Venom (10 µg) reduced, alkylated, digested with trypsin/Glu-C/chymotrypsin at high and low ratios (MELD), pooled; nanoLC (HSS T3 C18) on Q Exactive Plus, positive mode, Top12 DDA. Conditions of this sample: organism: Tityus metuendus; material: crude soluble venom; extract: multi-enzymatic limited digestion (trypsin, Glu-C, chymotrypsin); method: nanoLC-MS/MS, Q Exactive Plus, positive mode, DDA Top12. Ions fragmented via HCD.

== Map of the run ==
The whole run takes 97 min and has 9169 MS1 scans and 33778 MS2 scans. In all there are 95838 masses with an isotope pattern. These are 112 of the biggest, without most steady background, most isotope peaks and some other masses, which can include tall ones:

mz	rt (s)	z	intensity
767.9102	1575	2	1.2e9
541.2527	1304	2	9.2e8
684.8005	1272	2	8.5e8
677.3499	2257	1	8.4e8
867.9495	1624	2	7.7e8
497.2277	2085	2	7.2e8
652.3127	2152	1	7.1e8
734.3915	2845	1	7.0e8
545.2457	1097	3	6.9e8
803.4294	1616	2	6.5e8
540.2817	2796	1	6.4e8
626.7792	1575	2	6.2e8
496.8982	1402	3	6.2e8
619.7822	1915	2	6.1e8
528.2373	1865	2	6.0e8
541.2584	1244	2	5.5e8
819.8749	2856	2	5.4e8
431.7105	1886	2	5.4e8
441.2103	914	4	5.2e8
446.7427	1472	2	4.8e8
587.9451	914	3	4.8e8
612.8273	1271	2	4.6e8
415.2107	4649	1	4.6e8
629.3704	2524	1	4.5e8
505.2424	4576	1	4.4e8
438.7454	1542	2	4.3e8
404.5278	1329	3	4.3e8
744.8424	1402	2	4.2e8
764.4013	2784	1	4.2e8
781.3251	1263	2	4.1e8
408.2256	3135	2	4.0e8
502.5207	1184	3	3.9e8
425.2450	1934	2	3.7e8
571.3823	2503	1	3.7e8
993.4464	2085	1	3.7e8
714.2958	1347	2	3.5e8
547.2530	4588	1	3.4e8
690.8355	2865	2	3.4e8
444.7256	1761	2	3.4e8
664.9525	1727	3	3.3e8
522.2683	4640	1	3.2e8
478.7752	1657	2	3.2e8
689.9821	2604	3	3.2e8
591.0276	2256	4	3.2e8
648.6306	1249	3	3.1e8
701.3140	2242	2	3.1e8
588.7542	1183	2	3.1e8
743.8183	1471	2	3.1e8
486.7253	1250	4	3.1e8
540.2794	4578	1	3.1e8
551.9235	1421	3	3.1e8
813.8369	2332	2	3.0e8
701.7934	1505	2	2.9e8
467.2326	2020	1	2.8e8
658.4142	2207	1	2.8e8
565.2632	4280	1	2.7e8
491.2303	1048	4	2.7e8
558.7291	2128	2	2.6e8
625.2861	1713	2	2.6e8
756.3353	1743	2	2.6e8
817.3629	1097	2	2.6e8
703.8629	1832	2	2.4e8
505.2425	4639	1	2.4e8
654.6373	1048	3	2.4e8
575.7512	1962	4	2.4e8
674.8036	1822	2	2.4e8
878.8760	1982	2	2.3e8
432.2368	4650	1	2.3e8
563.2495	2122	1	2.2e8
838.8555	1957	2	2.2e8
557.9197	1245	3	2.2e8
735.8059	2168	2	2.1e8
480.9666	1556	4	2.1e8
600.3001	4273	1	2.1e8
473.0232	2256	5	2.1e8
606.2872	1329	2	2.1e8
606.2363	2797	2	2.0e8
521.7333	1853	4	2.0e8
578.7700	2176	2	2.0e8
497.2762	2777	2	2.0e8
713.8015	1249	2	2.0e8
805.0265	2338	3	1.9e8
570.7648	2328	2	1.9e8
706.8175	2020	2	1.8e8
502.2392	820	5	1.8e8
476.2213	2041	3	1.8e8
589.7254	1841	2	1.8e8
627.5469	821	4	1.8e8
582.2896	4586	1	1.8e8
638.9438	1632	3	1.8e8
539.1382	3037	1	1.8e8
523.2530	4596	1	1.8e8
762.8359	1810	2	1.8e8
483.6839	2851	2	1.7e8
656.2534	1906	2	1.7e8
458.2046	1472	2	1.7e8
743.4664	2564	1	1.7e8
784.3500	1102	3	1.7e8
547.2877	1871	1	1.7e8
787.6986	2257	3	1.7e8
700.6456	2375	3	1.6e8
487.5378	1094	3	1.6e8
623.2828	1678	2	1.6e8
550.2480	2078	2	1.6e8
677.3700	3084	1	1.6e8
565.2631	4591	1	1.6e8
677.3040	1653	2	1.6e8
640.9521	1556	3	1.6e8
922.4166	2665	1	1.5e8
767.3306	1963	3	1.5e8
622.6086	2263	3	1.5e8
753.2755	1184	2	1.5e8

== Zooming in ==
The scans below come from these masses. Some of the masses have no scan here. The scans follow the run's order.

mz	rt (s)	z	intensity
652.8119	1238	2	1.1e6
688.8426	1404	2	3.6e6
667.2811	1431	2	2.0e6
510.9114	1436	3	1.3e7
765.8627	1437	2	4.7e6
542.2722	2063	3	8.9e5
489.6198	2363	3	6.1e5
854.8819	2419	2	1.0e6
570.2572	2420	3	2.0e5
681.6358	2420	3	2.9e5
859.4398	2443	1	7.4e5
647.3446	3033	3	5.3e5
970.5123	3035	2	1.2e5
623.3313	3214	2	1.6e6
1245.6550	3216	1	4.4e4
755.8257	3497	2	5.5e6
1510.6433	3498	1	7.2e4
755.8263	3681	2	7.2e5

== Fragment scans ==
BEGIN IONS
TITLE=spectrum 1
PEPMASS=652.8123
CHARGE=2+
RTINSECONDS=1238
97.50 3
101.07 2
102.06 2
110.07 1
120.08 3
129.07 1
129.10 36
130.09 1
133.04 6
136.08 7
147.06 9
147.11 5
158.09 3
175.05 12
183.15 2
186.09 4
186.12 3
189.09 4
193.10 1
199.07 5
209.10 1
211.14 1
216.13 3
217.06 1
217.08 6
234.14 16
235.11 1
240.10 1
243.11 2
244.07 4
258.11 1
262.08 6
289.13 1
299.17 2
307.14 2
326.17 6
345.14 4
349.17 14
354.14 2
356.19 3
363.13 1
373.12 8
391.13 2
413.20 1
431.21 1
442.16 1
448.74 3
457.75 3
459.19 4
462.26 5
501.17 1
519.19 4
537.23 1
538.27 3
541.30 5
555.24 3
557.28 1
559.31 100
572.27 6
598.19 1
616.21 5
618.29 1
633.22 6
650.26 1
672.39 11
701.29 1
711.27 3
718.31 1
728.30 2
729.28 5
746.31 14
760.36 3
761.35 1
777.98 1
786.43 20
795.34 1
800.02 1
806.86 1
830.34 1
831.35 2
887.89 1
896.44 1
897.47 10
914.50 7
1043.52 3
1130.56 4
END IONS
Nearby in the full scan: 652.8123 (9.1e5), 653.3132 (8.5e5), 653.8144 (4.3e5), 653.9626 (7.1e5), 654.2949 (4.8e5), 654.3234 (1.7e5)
Labelled peaks: 147.11 = y1; 234.14 = y2; 349.17 = y3; 462.26 = y4; 559.31 = y5; 672.39 = y6; 786.43 = y7; 914.50 = y8; 457.75 = y8++; 1043.52 = y9; 1130.56 = y10; 175.05 = b2; 262.08 = b3; 391.13 = b4; 519.19 = b5; 633.22 = b6; 746.31 = b7; 129.10 = y1-H2O; 130.09 = y1-NH3; 216.13 = y2-H2O; 541.30 = y5-H2O; 897.47 = y8-NH3; 448.74 = y8-H2O++; 244.07 = b3-H2O; 373.12 = b4-H2O; 501.17 = b5-H2O; 616.21 = b6-NH3; 728.30 = b7-H2O; 729.28 = b7-NH3; 147.06 = a2; 363.13 = a4; 718.31 = a7; 183.15 = internal-IP-CO; 189.09 = internal-SE-CO; 199.07 = internal-SE-H2O; 211.14 = internal-IP; 217.08 = internal-SE; 240.10 = internal-EQ-H2O; 243.11 = internal-QN; 258.11 = internal-EQ; 326.17 = internal-PID; 345.14 = internal-SEQ; 356.19 = internal-QNI; 413.20 = internal-PIDS; 459.19 = internal-SEQN; 101.07 = Imm-Q; 102.06 = Imm-E
First choice: CASEQNIPIDSK (firm, 99%)

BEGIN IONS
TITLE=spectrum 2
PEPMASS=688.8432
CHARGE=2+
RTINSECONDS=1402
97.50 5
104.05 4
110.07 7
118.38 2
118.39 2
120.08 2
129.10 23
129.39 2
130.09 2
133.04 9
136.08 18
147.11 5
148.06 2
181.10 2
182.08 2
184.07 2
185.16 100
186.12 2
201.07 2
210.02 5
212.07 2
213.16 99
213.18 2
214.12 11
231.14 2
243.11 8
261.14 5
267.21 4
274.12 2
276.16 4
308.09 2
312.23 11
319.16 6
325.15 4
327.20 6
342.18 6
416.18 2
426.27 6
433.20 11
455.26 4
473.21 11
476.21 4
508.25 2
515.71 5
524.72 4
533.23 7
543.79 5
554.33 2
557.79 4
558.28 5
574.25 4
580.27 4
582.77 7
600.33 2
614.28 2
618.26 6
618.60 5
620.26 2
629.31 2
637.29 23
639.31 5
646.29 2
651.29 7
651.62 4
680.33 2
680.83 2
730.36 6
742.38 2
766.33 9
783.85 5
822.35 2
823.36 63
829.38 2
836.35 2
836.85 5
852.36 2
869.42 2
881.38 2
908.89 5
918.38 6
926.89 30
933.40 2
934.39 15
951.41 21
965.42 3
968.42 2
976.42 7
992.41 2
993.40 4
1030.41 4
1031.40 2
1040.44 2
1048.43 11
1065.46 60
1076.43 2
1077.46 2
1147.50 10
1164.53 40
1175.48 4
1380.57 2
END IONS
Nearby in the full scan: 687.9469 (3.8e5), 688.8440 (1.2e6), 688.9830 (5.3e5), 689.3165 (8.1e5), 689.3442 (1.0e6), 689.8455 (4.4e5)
Labelled peaks: 147.11 = y1; 319.16 = y3; 433.20 = y4; 580.27 = y5; 637.29 = y6; 766.33 = y7; 823.36 = y8; 951.41 = y9; 476.21 = y9++; 1065.46 = y10; 533.23 = y10++; 1164.53 = y11; 582.77 = y11++; 639.31 = y12++; 213.16 = b2; 312.23 = b3; 426.27 = b4; 554.33 = b5; 129.10 = y1-H2O; 130.09 = y1-NH3; 416.18 = y4-NH3; 620.26 = y6-NH3; 933.40 = y9-H2O; 934.39 = y9-NH3; 1048.43 = y10-NH3; 524.72 = y10-NH3++; 1147.50 = y11-NH3; 574.25 = y11-NH3++; 185.16 = a2; 680.33 = parent-NH3++; 186.12 = internal-VN-CO; 214.12 = internal-VN; 243.11 = internal-NQ; 327.20 = internal-LVN; 342.18 = internal-VNQ; 455.26 = internal-LVNQ; 120.08 = Imm-F; 680.83 = parent-NH3++ iso1
First choice: VLVNQGEGFNGDK (firm, 99%)

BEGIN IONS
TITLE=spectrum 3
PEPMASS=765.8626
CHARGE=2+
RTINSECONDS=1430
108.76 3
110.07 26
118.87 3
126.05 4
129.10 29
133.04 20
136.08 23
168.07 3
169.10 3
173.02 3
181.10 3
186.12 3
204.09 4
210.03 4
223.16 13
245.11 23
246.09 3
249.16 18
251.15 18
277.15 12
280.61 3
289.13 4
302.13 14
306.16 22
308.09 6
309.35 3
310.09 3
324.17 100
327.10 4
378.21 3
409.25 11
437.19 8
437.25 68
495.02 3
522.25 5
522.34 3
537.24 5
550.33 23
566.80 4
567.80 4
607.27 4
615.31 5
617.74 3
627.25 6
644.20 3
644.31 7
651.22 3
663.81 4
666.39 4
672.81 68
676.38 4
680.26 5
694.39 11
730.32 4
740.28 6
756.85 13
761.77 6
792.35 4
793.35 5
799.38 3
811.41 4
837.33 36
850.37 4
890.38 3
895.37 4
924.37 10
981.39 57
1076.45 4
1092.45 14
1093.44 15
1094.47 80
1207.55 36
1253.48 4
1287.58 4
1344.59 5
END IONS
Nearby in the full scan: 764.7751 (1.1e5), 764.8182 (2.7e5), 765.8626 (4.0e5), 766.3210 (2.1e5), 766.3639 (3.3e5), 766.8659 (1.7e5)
Labelled peaks: 245.11 = y2; 302.13 = y3; 740.28 = y7; 837.33 = y8; 924.37 = y9; 981.39 = y10; 1094.47 = y11; 1207.55 = y12; 672.81 = y13++; 324.17 = b3; 437.25 = b4; 550.33 = b5; 694.39 = b7; 663.81 = y13-H2O++; 169.10 = b2-H2O; 306.16 = b3-H2O; 676.38 = b7-H2O; 409.25 = a4; 522.34 = a5; 666.39 = a7; 756.85 = parent-H2O++; 223.16 = internal-HI-CO; 251.15 = internal-HI; 110.07 = Imm-H
First choice: SVHILGSPHDGEGPE (firm, 99%)

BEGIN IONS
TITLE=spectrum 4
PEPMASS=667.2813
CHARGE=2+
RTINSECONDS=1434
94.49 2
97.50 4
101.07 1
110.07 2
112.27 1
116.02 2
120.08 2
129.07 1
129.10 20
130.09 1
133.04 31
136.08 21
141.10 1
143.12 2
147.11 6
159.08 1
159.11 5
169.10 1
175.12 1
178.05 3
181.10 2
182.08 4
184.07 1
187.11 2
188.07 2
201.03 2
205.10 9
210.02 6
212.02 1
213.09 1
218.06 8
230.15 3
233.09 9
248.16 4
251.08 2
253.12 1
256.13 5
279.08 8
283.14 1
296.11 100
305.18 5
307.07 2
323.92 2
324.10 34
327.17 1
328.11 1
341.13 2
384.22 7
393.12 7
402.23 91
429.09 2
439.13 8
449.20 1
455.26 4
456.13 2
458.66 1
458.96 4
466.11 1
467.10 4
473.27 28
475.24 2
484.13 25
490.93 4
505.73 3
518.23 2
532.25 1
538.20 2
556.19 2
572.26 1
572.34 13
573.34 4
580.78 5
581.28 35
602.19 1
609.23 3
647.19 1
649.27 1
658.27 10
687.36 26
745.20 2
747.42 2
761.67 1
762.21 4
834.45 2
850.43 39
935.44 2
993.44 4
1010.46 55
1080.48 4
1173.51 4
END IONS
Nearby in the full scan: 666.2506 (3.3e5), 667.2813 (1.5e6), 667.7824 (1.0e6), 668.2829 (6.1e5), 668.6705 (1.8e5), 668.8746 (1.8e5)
Labelled peaks: 147.11 = y1; 248.16 = y2; 305.18 = y3; 402.23 = y4; 473.27 = y5; 572.34 = y6; 687.36 = y7; 850.43 = y8; 218.06 = b2; 484.13 = b4; 647.19 = b5; 762.21 = b6; 129.10 = y1-H2O; 130.09 = y1-NH3; 230.15 = y2-H2O; 384.22 = y4-H2O; 455.26 = y5-H2O; 201.03 = b2-NH3; 466.11 = b4-H2O; 467.10 = b4-NH3; 745.20 = b6-NH3; 456.13 = a4; 658.27 = parent-H2O++; 141.10 = internal-AP-CO; 159.08 = internal-GT; 169.10 = internal-AP; 256.13 = internal-PGT; 327.17 = internal-APGT; 449.20 = internal-YDVA; 136.08 = Imm-Y
First choice: NCYCYDVAPGTK (firm, 99%)

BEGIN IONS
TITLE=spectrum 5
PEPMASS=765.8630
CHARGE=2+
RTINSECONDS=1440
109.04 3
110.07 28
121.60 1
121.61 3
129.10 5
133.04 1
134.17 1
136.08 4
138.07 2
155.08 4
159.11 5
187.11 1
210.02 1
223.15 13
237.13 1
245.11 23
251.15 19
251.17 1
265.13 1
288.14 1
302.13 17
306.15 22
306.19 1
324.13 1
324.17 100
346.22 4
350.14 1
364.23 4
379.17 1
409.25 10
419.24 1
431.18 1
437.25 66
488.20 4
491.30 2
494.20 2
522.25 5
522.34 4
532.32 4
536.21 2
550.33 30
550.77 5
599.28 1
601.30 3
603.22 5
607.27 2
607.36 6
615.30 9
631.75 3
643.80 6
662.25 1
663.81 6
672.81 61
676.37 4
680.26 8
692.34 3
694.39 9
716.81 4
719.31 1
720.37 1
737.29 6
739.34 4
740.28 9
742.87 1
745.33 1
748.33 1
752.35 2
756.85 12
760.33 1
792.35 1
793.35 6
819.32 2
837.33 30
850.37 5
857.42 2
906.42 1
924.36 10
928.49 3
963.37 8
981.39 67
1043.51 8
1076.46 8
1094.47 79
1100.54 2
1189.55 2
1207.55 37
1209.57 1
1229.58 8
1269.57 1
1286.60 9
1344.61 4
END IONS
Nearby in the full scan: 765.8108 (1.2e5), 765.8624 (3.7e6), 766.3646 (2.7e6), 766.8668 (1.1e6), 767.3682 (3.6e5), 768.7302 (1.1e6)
The same precursor as scan 3 and at about the same time. Recurring here: scan 3's y3, y7, y8, y9, y10, y11, y12 and y13++.
Labelled peaks: 245.11 = y2; 302.13 = y3; 431.18 = y4; 488.20 = y5; 603.22 = y6; 740.28 = y7; 837.33 = y8; 924.36 = y9; 981.39 = y10; 1094.47 = y11; 1207.55 = y12; 1344.61 = y13; 672.81 = y13++; 187.11 = b2; 324.17 = b3; 437.25 = b4; 550.33 = b5; 694.39 = b7; 928.49 = b9; 1100.54 = b11; 1229.58 = b12; 615.30 = b12++; 1286.60 = b13; 643.80 = b13++; 692.34 = b14++; 819.32 = y8-H2O; 1076.46 = y11-H2O; 1189.55 = y12-H2O; 663.81 = y13-H2O++; 306.15 = b3-H2O; 419.24 = b4-H2O; 532.32 = b5-H2O; 676.37 = b7-H2O; 159.11 = a2; 409.25 = a4; 522.34 = a5; 756.85 = parent-H2O++; 155.08 = internal-GP; 223.15 = internal-HI-CO; 237.13 = internal-VH; 251.15 = internal-HI; 350.14 = internal-PHD; 364.23 = internal-HIL; 379.17 = internal-GSPH; 536.21 = internal-PHDGE; 110.07 = Imm-H
First choice: SVHILGSPHDGEGPE (firm, 99%)

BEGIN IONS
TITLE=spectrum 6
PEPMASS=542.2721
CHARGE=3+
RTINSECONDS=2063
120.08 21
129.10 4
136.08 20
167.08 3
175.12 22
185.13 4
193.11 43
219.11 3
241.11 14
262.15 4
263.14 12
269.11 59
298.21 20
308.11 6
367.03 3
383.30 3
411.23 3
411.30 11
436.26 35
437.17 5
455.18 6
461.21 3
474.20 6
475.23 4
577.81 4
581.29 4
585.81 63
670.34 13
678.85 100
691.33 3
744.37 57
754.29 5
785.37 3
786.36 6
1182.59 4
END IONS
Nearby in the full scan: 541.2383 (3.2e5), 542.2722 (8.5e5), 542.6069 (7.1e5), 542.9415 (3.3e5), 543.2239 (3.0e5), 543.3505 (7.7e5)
Labelled peaks: 175.12 = y1; 436.26 = y7++; 585.81 = y10++; 678.85 = y11++; 744.37 = y12++; 269.11 = b2; 455.18 = b3; 754.29 = b6; 670.34 = y11-NH3++; 437.17 = b3-H2O; 241.11 = a2; 185.13 = internal-AI
First choice: HMWPSDIQAIRDR (good, 90%)

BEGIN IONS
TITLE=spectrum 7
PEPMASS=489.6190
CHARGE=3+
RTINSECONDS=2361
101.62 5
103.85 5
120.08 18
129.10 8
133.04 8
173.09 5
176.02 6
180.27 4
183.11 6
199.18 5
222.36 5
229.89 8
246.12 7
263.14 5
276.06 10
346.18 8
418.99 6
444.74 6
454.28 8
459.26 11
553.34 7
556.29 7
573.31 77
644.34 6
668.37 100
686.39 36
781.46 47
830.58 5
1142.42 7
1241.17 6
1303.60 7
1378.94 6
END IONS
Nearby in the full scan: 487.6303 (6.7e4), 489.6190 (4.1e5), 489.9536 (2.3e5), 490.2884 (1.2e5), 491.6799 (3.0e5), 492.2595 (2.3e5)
Labelled peaks: 346.18 = y3; 459.26 = y4; 573.31 = y5; 686.39 = y6; 454.28 = b4; 553.34 = b5; 668.37 = b6; 781.46 = b7; 556.29 = y5-NH3; 120.08 = b2-NH3++
First choice: RVPTVDIINLNGR (firm, 99%)

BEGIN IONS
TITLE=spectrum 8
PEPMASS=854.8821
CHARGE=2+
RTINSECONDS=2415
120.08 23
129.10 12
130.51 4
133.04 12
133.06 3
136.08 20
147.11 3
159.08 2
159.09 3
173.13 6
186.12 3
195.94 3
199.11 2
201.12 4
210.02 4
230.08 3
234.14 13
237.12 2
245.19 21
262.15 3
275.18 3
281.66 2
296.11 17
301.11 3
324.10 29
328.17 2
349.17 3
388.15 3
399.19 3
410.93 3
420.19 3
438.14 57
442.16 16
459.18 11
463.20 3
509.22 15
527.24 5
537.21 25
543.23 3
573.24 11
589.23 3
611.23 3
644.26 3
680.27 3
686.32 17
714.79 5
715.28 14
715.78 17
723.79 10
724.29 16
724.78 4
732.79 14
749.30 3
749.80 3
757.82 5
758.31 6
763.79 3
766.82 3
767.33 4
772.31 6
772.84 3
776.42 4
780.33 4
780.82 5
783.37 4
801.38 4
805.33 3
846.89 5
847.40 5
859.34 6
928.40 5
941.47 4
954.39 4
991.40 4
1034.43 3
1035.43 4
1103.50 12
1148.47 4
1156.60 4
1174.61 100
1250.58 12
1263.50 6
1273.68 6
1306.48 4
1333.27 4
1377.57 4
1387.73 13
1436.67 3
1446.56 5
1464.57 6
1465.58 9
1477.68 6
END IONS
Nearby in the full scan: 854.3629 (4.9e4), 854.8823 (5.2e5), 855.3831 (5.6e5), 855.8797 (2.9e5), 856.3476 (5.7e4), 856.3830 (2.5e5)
Labelled peaks: 245.19 = y2; 1103.50 = y10; 1250.58 = y11; 159.08 = b2; 388.15 = b4; 459.18 = b5; 928.40 = b9; 1148.47 = b11; 1263.50 = b12; 1464.57 = b14; 732.79 = b14++; 767.33 = y14-NH3++; 442.16 = b5-NH3; 589.23 = b6-NH3; 680.27 = b13-H2O++; 1446.56 = b14-H2O; 723.79 = b14-H2O++; 724.29 = b14-NH3++; 780.33 = b15-H2O++; 780.82 = b15-NH3++; 301.11 = internal-DNA; 120.08 = Imm-F; 136.08 = Imm-Y; 1465.58 = b14 iso1
First choice: GTDNAFGQHGYDNSLL (firm, 99%)

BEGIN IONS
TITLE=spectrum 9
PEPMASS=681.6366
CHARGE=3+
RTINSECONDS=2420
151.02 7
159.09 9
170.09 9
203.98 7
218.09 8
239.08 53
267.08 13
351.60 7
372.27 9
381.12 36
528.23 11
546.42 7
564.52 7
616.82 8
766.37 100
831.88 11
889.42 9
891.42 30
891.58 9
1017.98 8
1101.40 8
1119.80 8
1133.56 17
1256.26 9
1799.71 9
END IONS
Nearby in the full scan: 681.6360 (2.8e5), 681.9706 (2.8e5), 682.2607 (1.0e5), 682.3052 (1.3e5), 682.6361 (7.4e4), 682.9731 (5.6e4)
Labelled peaks: 891.42 = y7; 1133.56 = y9; 616.82 = y10++; 766.37 = y13++; 831.88 = y14++; 267.08 = b2; 381.12 = b3; 239.08 = a2; 159.09 = Imm-W
First choice: CYNMPDSVEIWDSKNNK (good, 90%)

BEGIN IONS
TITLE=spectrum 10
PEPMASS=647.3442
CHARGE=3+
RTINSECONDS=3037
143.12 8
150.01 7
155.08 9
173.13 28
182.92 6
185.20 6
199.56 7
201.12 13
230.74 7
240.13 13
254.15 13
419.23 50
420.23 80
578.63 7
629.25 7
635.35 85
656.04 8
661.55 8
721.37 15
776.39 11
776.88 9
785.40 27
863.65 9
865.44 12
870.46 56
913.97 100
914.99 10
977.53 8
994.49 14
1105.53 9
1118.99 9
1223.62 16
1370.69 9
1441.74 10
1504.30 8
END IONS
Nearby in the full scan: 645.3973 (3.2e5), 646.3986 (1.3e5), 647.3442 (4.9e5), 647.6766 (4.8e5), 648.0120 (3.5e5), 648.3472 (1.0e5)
Labelled peaks: 635.35 = y5; 865.44 = y7; 994.49 = y8; 1223.62 = y10; 1370.69 = y11; 1441.74 = y12; 721.37 = y12++; 785.40 = y13++; 870.46 = y15++; 913.97 = y16++; 201.12 = b2; 776.39 = y13-H2O++; 776.88 = y13-NH3++; 240.13 = b3-H2O; 173.13 = a2
First choice: LSGIQAFTKETEPPFFK (firm, 99%)

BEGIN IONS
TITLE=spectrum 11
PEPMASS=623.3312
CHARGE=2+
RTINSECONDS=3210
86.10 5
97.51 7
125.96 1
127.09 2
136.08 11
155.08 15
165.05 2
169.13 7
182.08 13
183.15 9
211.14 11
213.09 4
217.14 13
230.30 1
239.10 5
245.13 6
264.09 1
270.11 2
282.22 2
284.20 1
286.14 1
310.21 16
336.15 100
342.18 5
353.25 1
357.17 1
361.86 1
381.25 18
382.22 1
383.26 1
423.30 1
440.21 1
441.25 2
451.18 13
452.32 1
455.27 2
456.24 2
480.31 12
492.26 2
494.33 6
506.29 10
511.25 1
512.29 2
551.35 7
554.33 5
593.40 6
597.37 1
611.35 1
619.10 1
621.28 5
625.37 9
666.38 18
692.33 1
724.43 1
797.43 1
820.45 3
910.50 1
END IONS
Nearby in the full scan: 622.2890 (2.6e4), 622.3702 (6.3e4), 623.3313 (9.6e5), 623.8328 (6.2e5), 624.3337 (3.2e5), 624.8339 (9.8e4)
Labelled peaks: 182.08 = y1; 239.10 = y2; 336.15 = y3; 451.18 = y4; 621.28 = y6; 692.33 = y7; 245.13 = b2; 342.18 = b3; 455.27 = b4; 554.33 = b5; 625.37 = b6; 724.43 = b7; 910.50 = b9; 217.14 = a2; 597.37 = a6; 127.09 = internal-PG-CO; 155.08 = internal-PG; 183.15 = internal-PI-CO; 211.14 = internal-PI; 213.09 = internal-DP; 270.11 = internal-DPG; 284.20 = internal-IVA; 286.14 = internal-VAD; 310.21 = internal-PIV; 357.17 = internal-AVAD; 381.25 = internal-PIVA; 383.26 = internal-IVAV; 441.25 = internal-MPIV; 480.31 = internal-PIVAV; 551.35 = internal-PIVAVA; 86.10 = Imm-L/I; 136.08 = Imm-Y
First choice: IMPIVAVADPGY (firm, 99%)

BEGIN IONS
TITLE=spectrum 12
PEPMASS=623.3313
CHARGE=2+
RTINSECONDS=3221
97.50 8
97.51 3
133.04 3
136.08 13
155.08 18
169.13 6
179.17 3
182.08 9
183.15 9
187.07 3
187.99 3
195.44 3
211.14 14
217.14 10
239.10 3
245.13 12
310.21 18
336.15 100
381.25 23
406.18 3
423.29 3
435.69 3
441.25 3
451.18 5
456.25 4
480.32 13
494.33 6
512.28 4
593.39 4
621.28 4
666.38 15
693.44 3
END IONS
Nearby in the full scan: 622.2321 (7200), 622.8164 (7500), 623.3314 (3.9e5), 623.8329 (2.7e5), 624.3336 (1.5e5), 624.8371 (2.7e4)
Same precursor as scan 11 and at about the same time. The peaks in common include scan 11's b2, y1, y2, y3, y4 and y6.
Labelled peaks: 182.08 = y1; 239.10 = y2; 336.15 = y3; 451.18 = y4; 621.28 = y6; 245.13 = b2; 217.14 = a2; 155.08 = internal-PG; 183.15 = internal-PI-CO; 187.07 = internal-AD; 211.14 = internal-PI; 310.21 = internal-PIV; 381.25 = internal-PIVA; 441.25 = internal-MPIV; 480.32 = internal-PIVAV; 136.08 = Imm-Y
First choice: IMPIVAVADPGY (firm, 99%)

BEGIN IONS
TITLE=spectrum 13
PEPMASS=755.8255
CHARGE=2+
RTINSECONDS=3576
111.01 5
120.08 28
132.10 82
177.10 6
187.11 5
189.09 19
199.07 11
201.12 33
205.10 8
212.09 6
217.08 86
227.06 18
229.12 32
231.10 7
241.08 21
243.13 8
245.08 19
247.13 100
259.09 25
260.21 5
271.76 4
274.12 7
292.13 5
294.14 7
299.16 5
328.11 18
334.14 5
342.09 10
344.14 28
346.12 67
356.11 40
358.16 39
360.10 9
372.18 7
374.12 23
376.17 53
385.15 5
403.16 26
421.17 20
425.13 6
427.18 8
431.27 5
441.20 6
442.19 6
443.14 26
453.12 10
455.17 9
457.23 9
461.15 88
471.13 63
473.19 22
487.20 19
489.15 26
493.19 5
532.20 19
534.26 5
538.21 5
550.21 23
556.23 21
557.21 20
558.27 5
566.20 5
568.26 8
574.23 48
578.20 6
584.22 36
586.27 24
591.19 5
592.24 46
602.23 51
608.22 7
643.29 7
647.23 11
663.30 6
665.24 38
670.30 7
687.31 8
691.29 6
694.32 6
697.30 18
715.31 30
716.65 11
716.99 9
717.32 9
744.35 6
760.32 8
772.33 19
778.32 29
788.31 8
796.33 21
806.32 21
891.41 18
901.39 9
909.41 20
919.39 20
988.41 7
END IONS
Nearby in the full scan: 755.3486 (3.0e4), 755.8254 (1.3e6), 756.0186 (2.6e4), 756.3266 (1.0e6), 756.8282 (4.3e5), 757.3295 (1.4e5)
Labelled peaks: 132.10 = y1; 247.13 = y2; 376.17 = y3; 592.24 = y5; 796.33 = y7; 909.41 = y8; 259.09 = b2; 374.12 = b3; 489.15 = b4; 602.23 = b5; 715.31 = b6; 772.33 = b7; 919.39 = b8; 229.12 = y2-H2O; 358.16 = y3-H2O; 487.20 = y4-H2O; 574.23 = y5-H2O; 778.32 = y7-H2O; 891.41 = y8-H2O; 241.08 = b2-H2O; 356.11 = b3-H2O; 471.13 = b4-H2O; 584.22 = b5-H2O; 697.30 = b6-H2O; 901.39 = b8-H2O; 988.41 = b9-H2O; 231.10 = a2; 346.12 = a3; 461.15 = a4; 687.31 = a6; 177.10 = internal-GF-CO; 189.09 = internal-SE-CO; 199.07 = internal-SE-H2O; 205.10 = internal-GF; 217.08 = internal-SE; 227.06 = internal-ED-H2O; 245.08 = internal-ED; 274.12 = internal-GFS-H2O; 292.13 = internal-GFS; 342.09 = internal-EDD-H2O; 344.14 = internal-DDL; 360.10 = internal-EDD; 421.17 = internal-GFSE; 457.23 = internal-DDLL; 473.19 = internal-EDDL; 493.19 = internal-FSEE; 120.08 = Imm-F
First choice: EEDDLLGFSEEDL (firm, 99%)

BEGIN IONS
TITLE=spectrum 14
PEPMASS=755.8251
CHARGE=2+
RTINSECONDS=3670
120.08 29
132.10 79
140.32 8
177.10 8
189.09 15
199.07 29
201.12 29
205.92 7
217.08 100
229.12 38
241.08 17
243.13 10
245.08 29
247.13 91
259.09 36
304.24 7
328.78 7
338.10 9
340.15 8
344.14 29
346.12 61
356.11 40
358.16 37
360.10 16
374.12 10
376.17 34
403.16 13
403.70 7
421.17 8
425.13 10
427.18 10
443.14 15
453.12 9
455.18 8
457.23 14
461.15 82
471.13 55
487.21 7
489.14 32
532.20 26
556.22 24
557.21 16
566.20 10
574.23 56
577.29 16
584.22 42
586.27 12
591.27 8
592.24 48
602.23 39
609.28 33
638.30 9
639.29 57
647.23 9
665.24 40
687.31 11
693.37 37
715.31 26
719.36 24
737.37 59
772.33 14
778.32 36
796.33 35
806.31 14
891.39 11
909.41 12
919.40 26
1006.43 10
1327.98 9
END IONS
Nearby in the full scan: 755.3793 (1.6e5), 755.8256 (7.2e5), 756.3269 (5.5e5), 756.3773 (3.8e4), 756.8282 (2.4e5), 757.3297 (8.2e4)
The same precursor as scan 13, but 2 min later. Shared peaks include scan 13's b7, b8, y1, y2, y3, y5, y7 and y8.
Labelled peaks: 132.10 = y1; 247.13 = y2; 376.17 = y3; 592.24 = y5; 796.33 = y7; 909.41 = y8; 259.09 = b2; 374.12 = b3; 489.14 = b4; 602.23 = b5; 715.31 = b6; 772.33 = b7; 919.40 = b8; 1006.43 = b9; 229.12 = y2-H2O; 358.16 = y3-H2O; 487.21 = y4-H2O; 574.23 = y5-H2O; 778.32 = y7-H2O; 241.08 = b2-H2O; 356.11 = b3-H2O; 471.13 = b4-H2O; 584.22 = b5-H2O; 346.12 = a3; 461.15 = a4; 189.09 = internal-SE-CO; 199.07 = internal-SE-H2O; 217.08 = internal-SE; 245.08 = internal-ED; 344.14 = internal-DDL; 360.10 = internal-EDD; 421.17 = internal-GFSE; 457.23 = internal-DDLL; 120.08 = Imm-F
First choice: EEDDLLGFSEEDL (firm, 99%)

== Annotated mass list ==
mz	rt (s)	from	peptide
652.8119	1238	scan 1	CASEQNIPIDSK
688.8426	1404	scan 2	VLVNQGEGFNGDK
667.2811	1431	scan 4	NCYCYDVAPGTK
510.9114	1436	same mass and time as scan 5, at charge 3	SVHILGSPHDGEGPE
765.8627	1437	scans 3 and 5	SVHILGSPHDGEGPE
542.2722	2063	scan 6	HMWPSDIQAIRDR
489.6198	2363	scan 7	RVPTVDIINLNGR
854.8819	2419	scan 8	GTDNAFGQHGYDNSLL
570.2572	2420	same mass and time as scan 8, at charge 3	GTDNAFGQHGYDNSLL
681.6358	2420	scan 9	CYNMPDSVEIWDSKNNK
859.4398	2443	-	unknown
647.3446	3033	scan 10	LSGIQAFTKETEPPFFK
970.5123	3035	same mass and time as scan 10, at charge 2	LSGIQAFTKETEPPFFK
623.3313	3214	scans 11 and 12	IMPIVAVADPGY
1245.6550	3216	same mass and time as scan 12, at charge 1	IMPIVAVADPGY
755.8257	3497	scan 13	EEDDLLGFSEEDL
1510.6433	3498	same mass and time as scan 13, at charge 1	EEDDLLGFSEEDL
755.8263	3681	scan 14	EEDDLLGFSEEDL